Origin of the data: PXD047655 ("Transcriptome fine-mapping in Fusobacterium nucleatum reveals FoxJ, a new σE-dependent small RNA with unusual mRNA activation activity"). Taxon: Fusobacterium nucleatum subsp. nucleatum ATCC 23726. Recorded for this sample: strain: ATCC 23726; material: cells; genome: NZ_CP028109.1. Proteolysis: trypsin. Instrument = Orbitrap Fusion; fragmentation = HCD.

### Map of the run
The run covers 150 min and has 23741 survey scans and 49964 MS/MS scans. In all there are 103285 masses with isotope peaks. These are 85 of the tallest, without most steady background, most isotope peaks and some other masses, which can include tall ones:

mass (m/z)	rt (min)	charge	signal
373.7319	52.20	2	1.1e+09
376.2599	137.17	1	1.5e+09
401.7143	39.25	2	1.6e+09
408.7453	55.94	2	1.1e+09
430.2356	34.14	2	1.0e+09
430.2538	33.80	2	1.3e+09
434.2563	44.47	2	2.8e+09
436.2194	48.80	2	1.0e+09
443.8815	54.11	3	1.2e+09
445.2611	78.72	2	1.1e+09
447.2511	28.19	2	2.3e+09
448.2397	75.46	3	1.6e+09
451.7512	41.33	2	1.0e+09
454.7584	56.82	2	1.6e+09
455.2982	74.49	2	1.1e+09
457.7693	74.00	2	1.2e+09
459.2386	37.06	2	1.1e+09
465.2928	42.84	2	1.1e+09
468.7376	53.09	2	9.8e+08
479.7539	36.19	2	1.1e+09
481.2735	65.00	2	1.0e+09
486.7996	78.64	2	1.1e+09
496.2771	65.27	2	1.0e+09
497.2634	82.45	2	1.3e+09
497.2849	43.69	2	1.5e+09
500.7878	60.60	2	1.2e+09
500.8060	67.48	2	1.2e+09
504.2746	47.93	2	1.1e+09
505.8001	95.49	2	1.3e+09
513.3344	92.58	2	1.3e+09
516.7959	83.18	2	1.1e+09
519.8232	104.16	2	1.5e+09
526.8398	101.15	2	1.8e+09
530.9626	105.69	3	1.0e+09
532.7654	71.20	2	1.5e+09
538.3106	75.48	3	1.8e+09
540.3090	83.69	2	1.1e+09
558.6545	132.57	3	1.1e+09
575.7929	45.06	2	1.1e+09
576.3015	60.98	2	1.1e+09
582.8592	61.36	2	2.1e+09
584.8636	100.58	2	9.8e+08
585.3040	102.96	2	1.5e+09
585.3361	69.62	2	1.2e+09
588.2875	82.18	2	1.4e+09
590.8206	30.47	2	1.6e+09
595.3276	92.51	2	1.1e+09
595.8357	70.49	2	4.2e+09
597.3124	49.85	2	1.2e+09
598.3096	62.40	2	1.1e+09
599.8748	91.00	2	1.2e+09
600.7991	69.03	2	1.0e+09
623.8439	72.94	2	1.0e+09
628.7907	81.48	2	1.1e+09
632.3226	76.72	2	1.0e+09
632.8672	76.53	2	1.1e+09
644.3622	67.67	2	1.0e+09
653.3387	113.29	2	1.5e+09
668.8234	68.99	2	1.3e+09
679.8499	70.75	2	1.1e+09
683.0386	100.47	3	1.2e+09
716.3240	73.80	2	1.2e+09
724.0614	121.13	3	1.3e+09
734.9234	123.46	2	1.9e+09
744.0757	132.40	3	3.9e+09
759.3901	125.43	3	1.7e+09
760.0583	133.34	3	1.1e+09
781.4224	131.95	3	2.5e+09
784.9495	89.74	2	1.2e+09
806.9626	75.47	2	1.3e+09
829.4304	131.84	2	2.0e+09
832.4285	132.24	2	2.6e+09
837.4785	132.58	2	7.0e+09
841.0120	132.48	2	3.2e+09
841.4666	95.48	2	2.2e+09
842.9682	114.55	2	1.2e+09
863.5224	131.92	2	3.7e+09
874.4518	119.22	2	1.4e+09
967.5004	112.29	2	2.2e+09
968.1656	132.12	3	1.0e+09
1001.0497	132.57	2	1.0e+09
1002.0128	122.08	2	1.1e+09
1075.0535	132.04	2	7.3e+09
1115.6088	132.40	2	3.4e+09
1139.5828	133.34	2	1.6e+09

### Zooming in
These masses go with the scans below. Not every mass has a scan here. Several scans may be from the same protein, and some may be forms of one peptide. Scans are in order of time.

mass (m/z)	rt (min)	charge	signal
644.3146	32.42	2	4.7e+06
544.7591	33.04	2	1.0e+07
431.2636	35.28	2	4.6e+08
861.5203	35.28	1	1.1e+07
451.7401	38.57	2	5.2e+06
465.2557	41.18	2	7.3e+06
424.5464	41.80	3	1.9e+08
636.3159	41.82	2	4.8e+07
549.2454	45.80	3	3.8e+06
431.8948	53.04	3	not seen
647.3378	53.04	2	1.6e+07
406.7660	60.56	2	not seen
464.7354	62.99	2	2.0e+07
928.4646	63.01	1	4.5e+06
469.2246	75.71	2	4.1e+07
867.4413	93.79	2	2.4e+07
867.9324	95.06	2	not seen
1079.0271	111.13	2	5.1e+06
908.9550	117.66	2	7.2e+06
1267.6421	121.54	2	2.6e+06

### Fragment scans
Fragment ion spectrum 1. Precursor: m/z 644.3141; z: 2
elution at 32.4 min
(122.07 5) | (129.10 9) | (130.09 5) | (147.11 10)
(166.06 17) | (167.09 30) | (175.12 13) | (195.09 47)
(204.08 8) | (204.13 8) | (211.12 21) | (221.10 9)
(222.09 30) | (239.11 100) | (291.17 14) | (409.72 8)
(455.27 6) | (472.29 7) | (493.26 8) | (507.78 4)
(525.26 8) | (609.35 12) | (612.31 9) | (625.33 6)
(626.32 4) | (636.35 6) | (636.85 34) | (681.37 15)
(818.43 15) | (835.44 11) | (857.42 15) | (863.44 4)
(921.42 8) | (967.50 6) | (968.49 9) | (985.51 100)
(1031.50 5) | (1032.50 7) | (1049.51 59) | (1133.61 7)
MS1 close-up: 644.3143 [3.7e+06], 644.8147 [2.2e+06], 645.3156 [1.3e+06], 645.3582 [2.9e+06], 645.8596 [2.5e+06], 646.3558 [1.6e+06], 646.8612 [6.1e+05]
Sequence: THPERLEM(+15.99)MK 55%; else THPERLEMM(+15.99)K 35%
Identified fragments (first sequence): [(129.10, "y1-H2O"), (130.09, "y1-NH3"), (147.11, "y1"), (211.12, "a2"), (221.10, "b2-H2O"), (239.11, "b2"), (493.26, "y8-CH4SO 2+"), (525.26, "y8 2+"), (612.31, "precursor-CH4SO 2+"), (625.33, "internal PERLE"), (835.44, "a7"), (863.44, "b7"), (985.51, "y8-CH4SO"), (1031.50, "y8-H2O"), (1032.50, "y8-NH3"), (1049.51, "y8")]

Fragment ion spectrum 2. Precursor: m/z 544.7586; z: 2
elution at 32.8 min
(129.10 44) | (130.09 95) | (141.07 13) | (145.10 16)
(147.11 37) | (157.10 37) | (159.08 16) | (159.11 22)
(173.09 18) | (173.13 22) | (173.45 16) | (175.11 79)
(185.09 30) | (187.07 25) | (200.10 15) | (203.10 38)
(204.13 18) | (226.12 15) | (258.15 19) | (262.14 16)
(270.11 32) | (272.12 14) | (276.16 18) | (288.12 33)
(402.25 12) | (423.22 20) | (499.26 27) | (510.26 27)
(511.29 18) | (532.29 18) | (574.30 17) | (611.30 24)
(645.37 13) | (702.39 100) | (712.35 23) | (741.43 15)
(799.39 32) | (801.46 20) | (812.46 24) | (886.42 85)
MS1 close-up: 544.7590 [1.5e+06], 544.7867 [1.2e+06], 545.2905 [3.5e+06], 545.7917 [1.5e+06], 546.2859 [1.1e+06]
Sequence: TTSSTTSFEK 99%
Identified fragments: [(129.10, "y1-H2O"), (130.09, "y1-NH3"), (147.11, "y1"), (175.11, "a2"), (185.09, "b2-H2O"), (203.10, "b2"), (258.15, "y2-H2O"), (262.14, "a3"), (272.12, "b3-H2O"), (276.16, "y2"), (423.22, "y3"), (510.26, "y4"), (611.30, "y5"), (712.35, "y6"), (799.39, "y7"), (886.42, "y8")]

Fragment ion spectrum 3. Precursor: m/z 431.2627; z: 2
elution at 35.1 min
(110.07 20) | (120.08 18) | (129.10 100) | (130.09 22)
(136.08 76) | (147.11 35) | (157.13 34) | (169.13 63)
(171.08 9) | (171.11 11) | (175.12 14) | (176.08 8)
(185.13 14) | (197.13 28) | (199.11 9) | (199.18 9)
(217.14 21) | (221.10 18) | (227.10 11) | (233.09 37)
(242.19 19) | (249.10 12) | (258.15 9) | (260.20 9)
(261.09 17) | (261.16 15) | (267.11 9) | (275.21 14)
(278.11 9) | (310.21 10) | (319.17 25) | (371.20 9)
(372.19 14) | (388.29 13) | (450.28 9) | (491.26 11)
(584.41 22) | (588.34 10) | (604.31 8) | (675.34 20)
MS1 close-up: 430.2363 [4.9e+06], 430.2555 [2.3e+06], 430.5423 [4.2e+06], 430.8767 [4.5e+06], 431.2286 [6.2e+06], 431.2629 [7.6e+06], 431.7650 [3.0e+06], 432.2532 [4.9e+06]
Sequence: YNPVLKK 98%
Identified fragments: [(129.10, "y1-H2O"), (130.09, "y1-NH3"), (136.08, "Y immonium"), (147.11, "y1"), (261.09, "b2-NH3"), (275.21, "y2"), (278.11, "b2"), (310.21, "internal PVL"), (388.29, "y3"), (584.41, "y5")]

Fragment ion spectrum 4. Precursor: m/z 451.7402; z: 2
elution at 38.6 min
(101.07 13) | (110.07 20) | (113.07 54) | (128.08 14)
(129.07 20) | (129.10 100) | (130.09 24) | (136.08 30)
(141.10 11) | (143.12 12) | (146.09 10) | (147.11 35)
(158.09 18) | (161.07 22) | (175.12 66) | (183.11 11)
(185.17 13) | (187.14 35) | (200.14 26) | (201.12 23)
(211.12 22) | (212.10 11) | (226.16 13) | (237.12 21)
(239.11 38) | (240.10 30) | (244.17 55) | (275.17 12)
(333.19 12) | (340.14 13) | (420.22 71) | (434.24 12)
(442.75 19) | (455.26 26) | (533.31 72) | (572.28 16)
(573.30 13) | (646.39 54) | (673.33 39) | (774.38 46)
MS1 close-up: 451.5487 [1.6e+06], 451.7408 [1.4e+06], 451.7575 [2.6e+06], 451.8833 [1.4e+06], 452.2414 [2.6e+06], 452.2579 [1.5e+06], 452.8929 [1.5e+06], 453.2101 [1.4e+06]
Sequence: KTTYSFR 99%
Identified fragments: [(136.08, "Y immonium"), (158.09, "y1-NH3"), (175.12, "y1"), (572.28, "y4"), (673.33, "y5"), (774.38, "y6")]

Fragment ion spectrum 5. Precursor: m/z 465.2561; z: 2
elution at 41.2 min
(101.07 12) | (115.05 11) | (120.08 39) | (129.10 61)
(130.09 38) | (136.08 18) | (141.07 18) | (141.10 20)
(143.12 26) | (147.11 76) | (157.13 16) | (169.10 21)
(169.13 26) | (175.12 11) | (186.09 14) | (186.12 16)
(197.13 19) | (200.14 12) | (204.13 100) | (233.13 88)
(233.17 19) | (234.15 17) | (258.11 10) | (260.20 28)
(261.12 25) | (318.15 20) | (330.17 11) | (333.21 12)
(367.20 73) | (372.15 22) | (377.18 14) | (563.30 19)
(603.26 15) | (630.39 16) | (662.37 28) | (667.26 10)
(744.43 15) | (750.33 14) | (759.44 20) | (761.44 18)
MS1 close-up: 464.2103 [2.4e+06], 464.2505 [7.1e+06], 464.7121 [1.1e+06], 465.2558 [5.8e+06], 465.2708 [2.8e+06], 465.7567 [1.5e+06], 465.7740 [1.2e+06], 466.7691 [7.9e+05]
Sequence: GGANEQILK 99%
Identified fragments: [(101.07, "Q immonium"), (115.05, "b2"), (129.10, "y1-H2O"), (130.09, "y1-NH3"), (147.11, "y1"), (186.09, "b3"), (260.20, "y2"), (630.39, "y5"), (744.43, "y6")]
Another precursor seems to contribute: APVVTEVSK/2 at m/z 465.27, with b2 169.10, y2 234.15, y3 333.21, y5 563.30, y6 662.37, y7 761.44

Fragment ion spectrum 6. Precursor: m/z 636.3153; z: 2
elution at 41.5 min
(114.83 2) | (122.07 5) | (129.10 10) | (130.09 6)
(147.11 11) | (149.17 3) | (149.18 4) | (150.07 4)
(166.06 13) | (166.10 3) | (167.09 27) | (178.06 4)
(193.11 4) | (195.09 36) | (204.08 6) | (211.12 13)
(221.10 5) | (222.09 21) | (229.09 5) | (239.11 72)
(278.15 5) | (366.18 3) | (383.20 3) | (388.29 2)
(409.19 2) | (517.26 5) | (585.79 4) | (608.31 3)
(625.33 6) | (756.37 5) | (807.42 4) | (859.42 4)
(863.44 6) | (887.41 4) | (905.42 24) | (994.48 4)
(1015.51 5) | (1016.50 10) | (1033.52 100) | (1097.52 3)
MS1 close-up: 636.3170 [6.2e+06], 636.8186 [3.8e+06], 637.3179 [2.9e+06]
Sequence: THPERLEMMK 99%
Identified fragments: [(129.10, "y1-H2O"), (130.09, "y1-NH3"), (147.11, "y1"), (211.12, "a2"), (221.10, "b2-H2O"), (239.11, "b2"), (278.15, "y2"), (383.20, "internal PER"), (409.19, "y3"), (517.26, "y8 2+"), (585.79, "y9 2+"), (625.33, "internal PERLE"), (756.37, "internal PERLEM"), (807.42, "y6"), (863.44, "b7"), (994.48, "b8"), (1015.51, "y8-H2O"), (1016.50, "y8-NH3"), (1033.52, "y8")]

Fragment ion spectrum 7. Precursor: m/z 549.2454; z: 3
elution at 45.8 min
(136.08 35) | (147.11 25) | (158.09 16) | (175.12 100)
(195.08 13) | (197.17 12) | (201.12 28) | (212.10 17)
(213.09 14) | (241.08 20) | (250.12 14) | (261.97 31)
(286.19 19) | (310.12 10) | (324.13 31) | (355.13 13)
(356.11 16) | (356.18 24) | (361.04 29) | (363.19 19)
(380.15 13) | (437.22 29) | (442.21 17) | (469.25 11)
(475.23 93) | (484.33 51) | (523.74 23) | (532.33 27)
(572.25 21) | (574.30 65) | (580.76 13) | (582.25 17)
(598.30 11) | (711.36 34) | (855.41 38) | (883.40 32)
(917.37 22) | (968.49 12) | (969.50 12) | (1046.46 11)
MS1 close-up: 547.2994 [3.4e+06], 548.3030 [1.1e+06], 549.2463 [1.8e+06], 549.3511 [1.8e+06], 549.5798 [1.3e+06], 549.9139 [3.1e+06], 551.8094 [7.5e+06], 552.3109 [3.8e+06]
Sequence: QEDLNYGDHVGNER 99%
Identified fragments: [(136.08, "Y immonium"), (158.09, "y1-NH3"), (175.12, "y1"), (241.08, "b2-NH3"), (310.12, "internal GDH"), (355.13, "b3-H2O"), (356.11, "b3-NH3"), (356.18, "y6 2+"), (442.21, "y8 2+"), (475.23, "y4"), (523.74, "y9 2+"), (572.25, "y10-NH3 2+"), (574.30, "y5"), (580.76, "y10 2+"), (582.25, "b5-H2O"), (711.36, "y6"), (883.40, "y8"), (917.37, "b8-H2O"), (1046.46, "y9")]

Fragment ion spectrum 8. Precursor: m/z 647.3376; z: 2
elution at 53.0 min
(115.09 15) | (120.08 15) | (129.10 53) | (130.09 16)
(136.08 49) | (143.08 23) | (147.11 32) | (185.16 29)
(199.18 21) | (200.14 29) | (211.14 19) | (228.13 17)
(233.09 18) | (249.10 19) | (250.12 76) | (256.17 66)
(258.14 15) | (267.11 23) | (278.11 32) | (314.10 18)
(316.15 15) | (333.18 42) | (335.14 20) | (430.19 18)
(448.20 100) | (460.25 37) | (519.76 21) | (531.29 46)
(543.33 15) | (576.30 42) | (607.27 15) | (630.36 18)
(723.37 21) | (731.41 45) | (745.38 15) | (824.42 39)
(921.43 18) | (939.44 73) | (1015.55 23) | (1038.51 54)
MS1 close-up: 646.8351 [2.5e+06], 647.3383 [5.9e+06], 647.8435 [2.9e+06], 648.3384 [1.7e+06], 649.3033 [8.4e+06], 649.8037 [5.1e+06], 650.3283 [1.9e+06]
Sequence: AAIVDTFKN(+0.98)GEK 99%
Identified fragments: [(115.09, "a2"), (120.08, "F immonium"), (129.10, "y1-H2O"), (130.09, "y1-NH3"), (143.08, "b2"), (147.11, "y1"), (256.17, "b3"), (258.14, "y2-H2O"), (316.15, "y3-NH3"), (333.18, "y3"), (430.19, "y4-H2O"), (448.20, "y4"), (519.76, "y9 2+"), (576.30, "y5"), (723.37, "y6"), (824.42, "y7"), (921.43, "y8-H2O"), (939.44, "y8"), (1038.51, "y9")]

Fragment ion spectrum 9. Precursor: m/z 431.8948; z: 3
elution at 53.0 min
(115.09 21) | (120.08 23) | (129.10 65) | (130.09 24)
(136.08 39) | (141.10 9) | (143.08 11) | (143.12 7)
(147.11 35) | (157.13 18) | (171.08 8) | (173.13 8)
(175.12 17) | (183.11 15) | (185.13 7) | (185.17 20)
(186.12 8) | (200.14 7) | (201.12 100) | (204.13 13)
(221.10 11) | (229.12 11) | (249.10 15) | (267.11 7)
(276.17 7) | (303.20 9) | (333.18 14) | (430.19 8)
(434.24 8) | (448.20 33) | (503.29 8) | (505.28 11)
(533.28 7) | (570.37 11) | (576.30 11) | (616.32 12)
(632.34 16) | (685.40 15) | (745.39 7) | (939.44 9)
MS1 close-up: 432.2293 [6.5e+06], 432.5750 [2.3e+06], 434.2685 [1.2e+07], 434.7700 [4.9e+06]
The same neutral mass as scan 8, at another charge and at about the same time. The peaks in common include scan 8's b2, y1, y3, y4, y5 and y8.
Sequence: AAIVDTFKN(+0.98)GEK 98%
Identified fragments: [(115.09, "a2"), (120.08, "F immonium"), (129.10, "y1-H2O"), (130.09, "y1-NH3"), (143.08, "b2"), (147.11, "y1"), (333.18, "y3"), (430.19, "y4-H2O"), (448.20, "y4"), (576.30, "y5"), (939.44, "y8")]

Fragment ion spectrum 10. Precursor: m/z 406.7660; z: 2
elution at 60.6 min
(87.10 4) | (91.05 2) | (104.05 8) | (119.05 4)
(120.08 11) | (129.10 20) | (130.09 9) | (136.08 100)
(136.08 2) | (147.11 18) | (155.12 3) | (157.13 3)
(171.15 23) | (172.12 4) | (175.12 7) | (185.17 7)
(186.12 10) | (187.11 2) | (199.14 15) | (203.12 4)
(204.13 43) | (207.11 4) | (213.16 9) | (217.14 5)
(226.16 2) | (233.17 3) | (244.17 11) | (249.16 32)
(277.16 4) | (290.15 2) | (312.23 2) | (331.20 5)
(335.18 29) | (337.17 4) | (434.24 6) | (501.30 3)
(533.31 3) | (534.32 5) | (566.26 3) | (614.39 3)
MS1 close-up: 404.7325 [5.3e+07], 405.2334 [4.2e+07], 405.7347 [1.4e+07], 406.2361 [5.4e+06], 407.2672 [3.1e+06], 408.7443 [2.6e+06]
Sequence: VVLGISPK 99%
Identified fragments: [(129.10, "y1-H2O"), (130.09, "y1-NH3"), (147.11, "y1"), (171.15, "a2"), (199.14, "b2"), (226.16, "y2-H2O"), (244.17, "y2"), (312.23, "b3"), (331.20, "y3"), (501.30, "y5"), (614.39, "y6")]

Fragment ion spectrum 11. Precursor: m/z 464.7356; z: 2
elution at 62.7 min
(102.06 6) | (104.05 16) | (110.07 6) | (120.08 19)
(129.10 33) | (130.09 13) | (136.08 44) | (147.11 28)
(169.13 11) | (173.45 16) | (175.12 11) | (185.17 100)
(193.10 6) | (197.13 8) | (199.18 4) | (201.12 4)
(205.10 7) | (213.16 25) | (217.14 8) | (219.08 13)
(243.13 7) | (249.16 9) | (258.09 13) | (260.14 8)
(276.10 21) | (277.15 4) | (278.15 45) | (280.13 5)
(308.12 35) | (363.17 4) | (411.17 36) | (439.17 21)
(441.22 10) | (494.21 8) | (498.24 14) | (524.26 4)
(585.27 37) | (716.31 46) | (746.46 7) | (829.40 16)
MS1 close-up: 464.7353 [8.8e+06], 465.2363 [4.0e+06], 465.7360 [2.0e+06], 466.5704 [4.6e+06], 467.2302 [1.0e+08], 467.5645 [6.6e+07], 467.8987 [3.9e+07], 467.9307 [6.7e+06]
Sequence: VLMSGYMK 99%
Identified fragments: [(104.05, "M immonium"), (129.10, "y1-H2O"), (130.09, "y1-NH3"), (136.08, "Y immonium"), (147.11, "y1"), (185.17, "a2"), (213.16, "b2"), (219.08, "internal MS"), (258.09, "internal MSG-H2O"), (260.14, "y2-H2O"), (276.10, "internal MSG"), (278.15, "y2"), (308.12, "internal SGY"), (439.17, "internal MSGY"), (441.22, "y3"), (498.24, "y4"), (585.27, "y5"), (716.31, "y6"), (829.40, "y7")]

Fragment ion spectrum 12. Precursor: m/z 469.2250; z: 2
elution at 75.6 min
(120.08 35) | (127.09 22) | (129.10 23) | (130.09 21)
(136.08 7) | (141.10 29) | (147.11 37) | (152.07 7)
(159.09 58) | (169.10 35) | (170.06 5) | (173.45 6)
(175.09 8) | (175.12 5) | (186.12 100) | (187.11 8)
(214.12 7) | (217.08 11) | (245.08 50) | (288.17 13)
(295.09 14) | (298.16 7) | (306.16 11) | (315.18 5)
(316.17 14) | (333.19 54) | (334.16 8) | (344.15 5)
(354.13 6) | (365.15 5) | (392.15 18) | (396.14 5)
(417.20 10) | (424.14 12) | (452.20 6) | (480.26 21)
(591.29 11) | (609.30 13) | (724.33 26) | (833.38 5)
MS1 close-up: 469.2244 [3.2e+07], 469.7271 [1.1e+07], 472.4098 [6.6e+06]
Sequence: NVDEFWK 99%
Identified fragments: [(120.08, "F immonium"), (129.10, "y1-H2O"), (130.09, "y1-NH3"), (147.11, "y1"), (159.09, "W immonium"), (186.12, "a2"), (214.12, "b2"), (217.08, "internal DE-CO"), (245.08, "internal DE"), (306.16, "internal FW-CO"), (315.18, "y2-H2O"), (316.17, "y2-NH3"), (333.19, "y2"), (334.16, "internal FW"), (344.15, "internal VDE"), (392.15, "internal DEF"), (480.26, "y3"), (591.29, "y4-H2O"), (609.30, "y4"), (724.33, "y5")]

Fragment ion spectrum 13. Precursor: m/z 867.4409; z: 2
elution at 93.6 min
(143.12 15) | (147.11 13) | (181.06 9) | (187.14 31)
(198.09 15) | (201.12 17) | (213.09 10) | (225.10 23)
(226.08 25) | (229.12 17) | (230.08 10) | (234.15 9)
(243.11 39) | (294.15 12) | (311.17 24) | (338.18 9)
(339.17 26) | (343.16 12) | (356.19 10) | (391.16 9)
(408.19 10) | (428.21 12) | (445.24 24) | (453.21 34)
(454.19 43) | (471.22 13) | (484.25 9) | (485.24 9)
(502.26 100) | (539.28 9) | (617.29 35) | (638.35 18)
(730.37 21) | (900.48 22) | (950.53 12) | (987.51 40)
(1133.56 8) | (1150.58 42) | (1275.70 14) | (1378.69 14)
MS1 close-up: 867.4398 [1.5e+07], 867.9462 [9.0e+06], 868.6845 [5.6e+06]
Sequence: QNIDIYSGLLDGPNSK 99%
Identified fragments: [(147.11, "y1"), (201.12, "internal ID-CO"), (225.10, "b2-H2O"), (226.08, "b2-NH3"), (229.12, "internal ID"), (234.15, "y2"), (243.11, "b2"), (338.18, "b3-H2O"), (339.17, "b3-NH3"), (343.16, "internal NID"), (356.19, "b3"), (428.21, "y4-NH3"), (445.24, "y4"), (453.21, "b4-H2O"), (454.19, "b4-NH3"), (471.22, "b4"), (484.25, "y5-H2O"), (485.24, "y5-NH3"), (502.26, "y5"), (617.29, "y6"), (730.37, "y7"), (900.48, "y9"), (987.51, "y10"), (1133.56, "y11-NH3"), (1150.58, "y11"), (1378.69, "y13")]

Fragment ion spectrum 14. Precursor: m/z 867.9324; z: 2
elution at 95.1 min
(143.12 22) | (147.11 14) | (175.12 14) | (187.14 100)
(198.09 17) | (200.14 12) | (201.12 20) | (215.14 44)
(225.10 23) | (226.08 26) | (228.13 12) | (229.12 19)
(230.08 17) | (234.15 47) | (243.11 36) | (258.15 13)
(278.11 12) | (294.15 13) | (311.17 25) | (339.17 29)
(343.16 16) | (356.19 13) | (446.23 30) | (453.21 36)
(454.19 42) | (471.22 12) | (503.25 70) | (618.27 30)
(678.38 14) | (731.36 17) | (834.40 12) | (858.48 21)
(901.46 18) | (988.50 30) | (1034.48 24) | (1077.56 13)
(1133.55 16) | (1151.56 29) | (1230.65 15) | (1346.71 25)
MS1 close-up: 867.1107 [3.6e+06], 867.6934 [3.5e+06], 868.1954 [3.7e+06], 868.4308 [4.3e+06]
Against scan 13, the neutral mass is about 0.98 Da heavier. Shared peaks include that scan's b2, b3, b4, y1 and y2. Shifted by that mass: that scan's y4 to 446.23, y5 to 503.25, y6 to 618.27, y7 to 731.36, y9 to 901.46.
Sequence: QNIDIYSGLLDGPN(+0.98)SK 99%
Identified fragments: [(147.11, "y1"), (200.14, "internal NI-CO"), (201.12, "internal ID-CO"), (225.10, "b2-H2O"), (226.08, "b2-NH3"), (228.13, "internal NI"), (229.12, "internal ID"), (234.15, "y2"), (243.11, "b2"), (258.15, "internal SGL"), (339.17, "b3-NH3"), (343.16, "internal NID"), (356.19, "b3"), (446.23, "y4"), (453.21, "b4-H2O"), (454.19, "b4-NH3"), (471.22, "b4"), (503.25, "y5"), (618.27, "y6"), (731.36, "y7"), (834.40, "b7"), (901.46, "y9"), (988.50, "y10"), (1133.55, "y11-H2O"), (1151.56, "y11")]

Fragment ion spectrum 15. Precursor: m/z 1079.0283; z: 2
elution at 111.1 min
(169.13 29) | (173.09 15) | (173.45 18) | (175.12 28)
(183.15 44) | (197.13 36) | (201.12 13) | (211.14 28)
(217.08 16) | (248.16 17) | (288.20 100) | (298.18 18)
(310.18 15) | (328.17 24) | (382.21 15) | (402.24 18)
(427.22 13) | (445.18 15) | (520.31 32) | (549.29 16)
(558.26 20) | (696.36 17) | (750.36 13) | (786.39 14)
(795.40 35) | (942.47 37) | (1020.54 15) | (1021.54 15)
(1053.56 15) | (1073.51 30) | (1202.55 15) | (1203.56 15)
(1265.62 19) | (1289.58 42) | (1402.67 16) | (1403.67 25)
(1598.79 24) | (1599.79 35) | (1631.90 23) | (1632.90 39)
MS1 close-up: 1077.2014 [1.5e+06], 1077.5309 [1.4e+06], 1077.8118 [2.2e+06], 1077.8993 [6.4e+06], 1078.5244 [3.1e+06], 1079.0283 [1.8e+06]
Sequence: MPVSEFSIGMGPQVFSVDTK as its M+1 isotope 90%
Identified fragments: [(248.16, "y2"), (328.17, "b3"), (549.29, "y5"), (696.36, "y6"), (1020.54, "y9"), (1021.54, "y9 isotope"), (1265.62, "y12")]

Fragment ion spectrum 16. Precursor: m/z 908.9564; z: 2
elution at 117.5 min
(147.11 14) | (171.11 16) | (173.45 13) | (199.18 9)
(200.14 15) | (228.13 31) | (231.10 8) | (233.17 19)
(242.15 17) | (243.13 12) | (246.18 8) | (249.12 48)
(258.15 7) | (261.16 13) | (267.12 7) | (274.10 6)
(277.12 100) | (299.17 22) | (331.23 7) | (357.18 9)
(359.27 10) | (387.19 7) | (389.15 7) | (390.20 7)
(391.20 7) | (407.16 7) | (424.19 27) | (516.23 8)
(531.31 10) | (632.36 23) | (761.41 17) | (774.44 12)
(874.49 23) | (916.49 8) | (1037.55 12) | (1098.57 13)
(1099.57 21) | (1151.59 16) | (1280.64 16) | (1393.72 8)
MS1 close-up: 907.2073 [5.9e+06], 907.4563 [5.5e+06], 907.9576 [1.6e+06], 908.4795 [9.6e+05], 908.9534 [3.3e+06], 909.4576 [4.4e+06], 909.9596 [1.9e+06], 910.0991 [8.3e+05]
Sequence: FEFLENYLETGDLVK 99%
Identified fragments: [(147.11, "y1"), (231.10, "internal ET"), (233.17, "internal FL-CO"), (243.13, "internal LE"), (246.18, "y2"), (249.12, "a2"), (261.16, "internal FL"), (274.10, "internal TGD"), (277.12, "b2"), (357.18, "internal LEN"), (359.27, "y3"), (387.19, "internal TGDL"), (389.15, "internal ENY-H2O"), (390.20, "internal EFL"), (391.20, "internal NYL"), (407.16, "internal ENY"), (424.19, "b3"), (531.31, "y5"), (632.36, "y6"), (761.41, "y7"), (874.49, "y8"), (1037.55, "y9"), (1151.59, "y10"), (1280.64, "y11"), (1393.72, "y12")]

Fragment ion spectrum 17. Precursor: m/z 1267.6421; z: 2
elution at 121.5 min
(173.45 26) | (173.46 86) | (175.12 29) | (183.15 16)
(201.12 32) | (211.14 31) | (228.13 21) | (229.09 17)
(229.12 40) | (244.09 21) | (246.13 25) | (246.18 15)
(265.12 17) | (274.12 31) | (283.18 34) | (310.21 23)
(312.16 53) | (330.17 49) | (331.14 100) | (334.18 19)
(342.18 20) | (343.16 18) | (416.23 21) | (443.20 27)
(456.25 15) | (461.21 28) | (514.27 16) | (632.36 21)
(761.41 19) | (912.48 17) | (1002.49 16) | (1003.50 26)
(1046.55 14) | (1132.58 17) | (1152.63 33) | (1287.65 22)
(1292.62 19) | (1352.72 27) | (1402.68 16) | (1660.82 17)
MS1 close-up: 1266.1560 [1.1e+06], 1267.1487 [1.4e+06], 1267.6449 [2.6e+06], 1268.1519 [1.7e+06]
Sequence: GLYTPGKFEFLEN(+0.98)YLETGDLVK 35%; else GLYTPGKFEFLENYLETGDLVK as its M+1 isotope 5%; else C(+57.02)LGIPLVYVLNC(+57.02)SGVKLDEQEK 5%
Identified fragments (first sequence): [(246.18, "y2"), (334.18, "b3"), (514.27, "b5-H2O"), (632.36, "y6"), (761.41, "y7"), (1002.49, "b17 2+"), (1660.82, "b14")]

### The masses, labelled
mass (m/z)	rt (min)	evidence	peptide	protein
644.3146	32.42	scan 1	THPERLEM(+15.99)MK (site uncertain)	rpmG
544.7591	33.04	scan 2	TTSSTTSFEK	MORN repeat protein (D5RCF0)
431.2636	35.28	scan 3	YNPVLKK	rpmG
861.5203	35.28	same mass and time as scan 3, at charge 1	YNPVLKK	rpmG
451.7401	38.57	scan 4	KTTYSFR	FN1322
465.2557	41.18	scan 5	GGANEQILK	FN1322
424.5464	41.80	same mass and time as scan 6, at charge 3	THPERLEMMK	rpmG
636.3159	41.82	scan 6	THPERLEMMK	rpmG
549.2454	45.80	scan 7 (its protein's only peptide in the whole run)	QEDLNYGDHVGNER	Acyl-CoA thioester hydrolase, YbgC/YbaW family (D5RCP3) (rests on one peptide)
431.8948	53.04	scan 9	AAIVDTFKN(+0.98)GEK	MORN repeat protein (D5RCF0)
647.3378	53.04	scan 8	AAIVDTFKN(+0.98)GEK	MORN repeat protein (D5RCF0)
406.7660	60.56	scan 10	VVLGISPK	FN1322
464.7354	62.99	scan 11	VLMSGYMK	MORN repeat protein (D5RCF0)
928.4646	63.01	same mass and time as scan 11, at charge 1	VLMSGYMK	MORN repeat protein (D5RCF0)
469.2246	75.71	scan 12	NVDEFWK	MORN repeat protein (D5RCF0)
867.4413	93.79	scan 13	QNIDIYSGLLDGPNSK	Penicillin-binding protein, 1A family (D5RFU4)
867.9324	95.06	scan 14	QNIDIYSGLLDGPN(+0.98)SK	Penicillin-binding protein, 1A family (D5RFU4)
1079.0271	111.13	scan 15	MPVSEFSIGMGPQVFSVDTK as its M+1 isotope	FN1322
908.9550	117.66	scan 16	FEFLENYLETGDLVK	Penicillin-binding protein, 1A family (D5RFU4)
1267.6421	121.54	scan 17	GLYTPGKFEFLEN(+0.98)YLETGDLVK (only a guess)	Penicillin-binding protein, 1A family (D5RFU4), if the peptide is right

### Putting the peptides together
- Scans 1, 3 and 6: 2 peptides of Large ribosomal subunit protein bL33 (rpmG, Q8RHH9). These scans cover residues 25-41 of its 50 residues.
- Scans 2, 8, 9, 11 and 12: 4 peptides of MORN repeat protein (HMPREF0397_0885, D5RCF0). These scans cover residues 47-56, 64-75, 112-119 and 156-162 of its 168 residues.
- Scans 4, 5, 10 and 15: 4 peptides of Putative zinc metalloprotease FN1322 (FN1322, P58819). These scans cover residues 30-56, 130-138 and 196-203 of its 339 residues.
- Scans 13, 14 and 16: 2 peptides of Penicillin-binding protein, 1A family (HMPREF0397_2079, D5RFU4). These scans cover residues 619-649 of its 750 residues. Scan 17 may belong here too.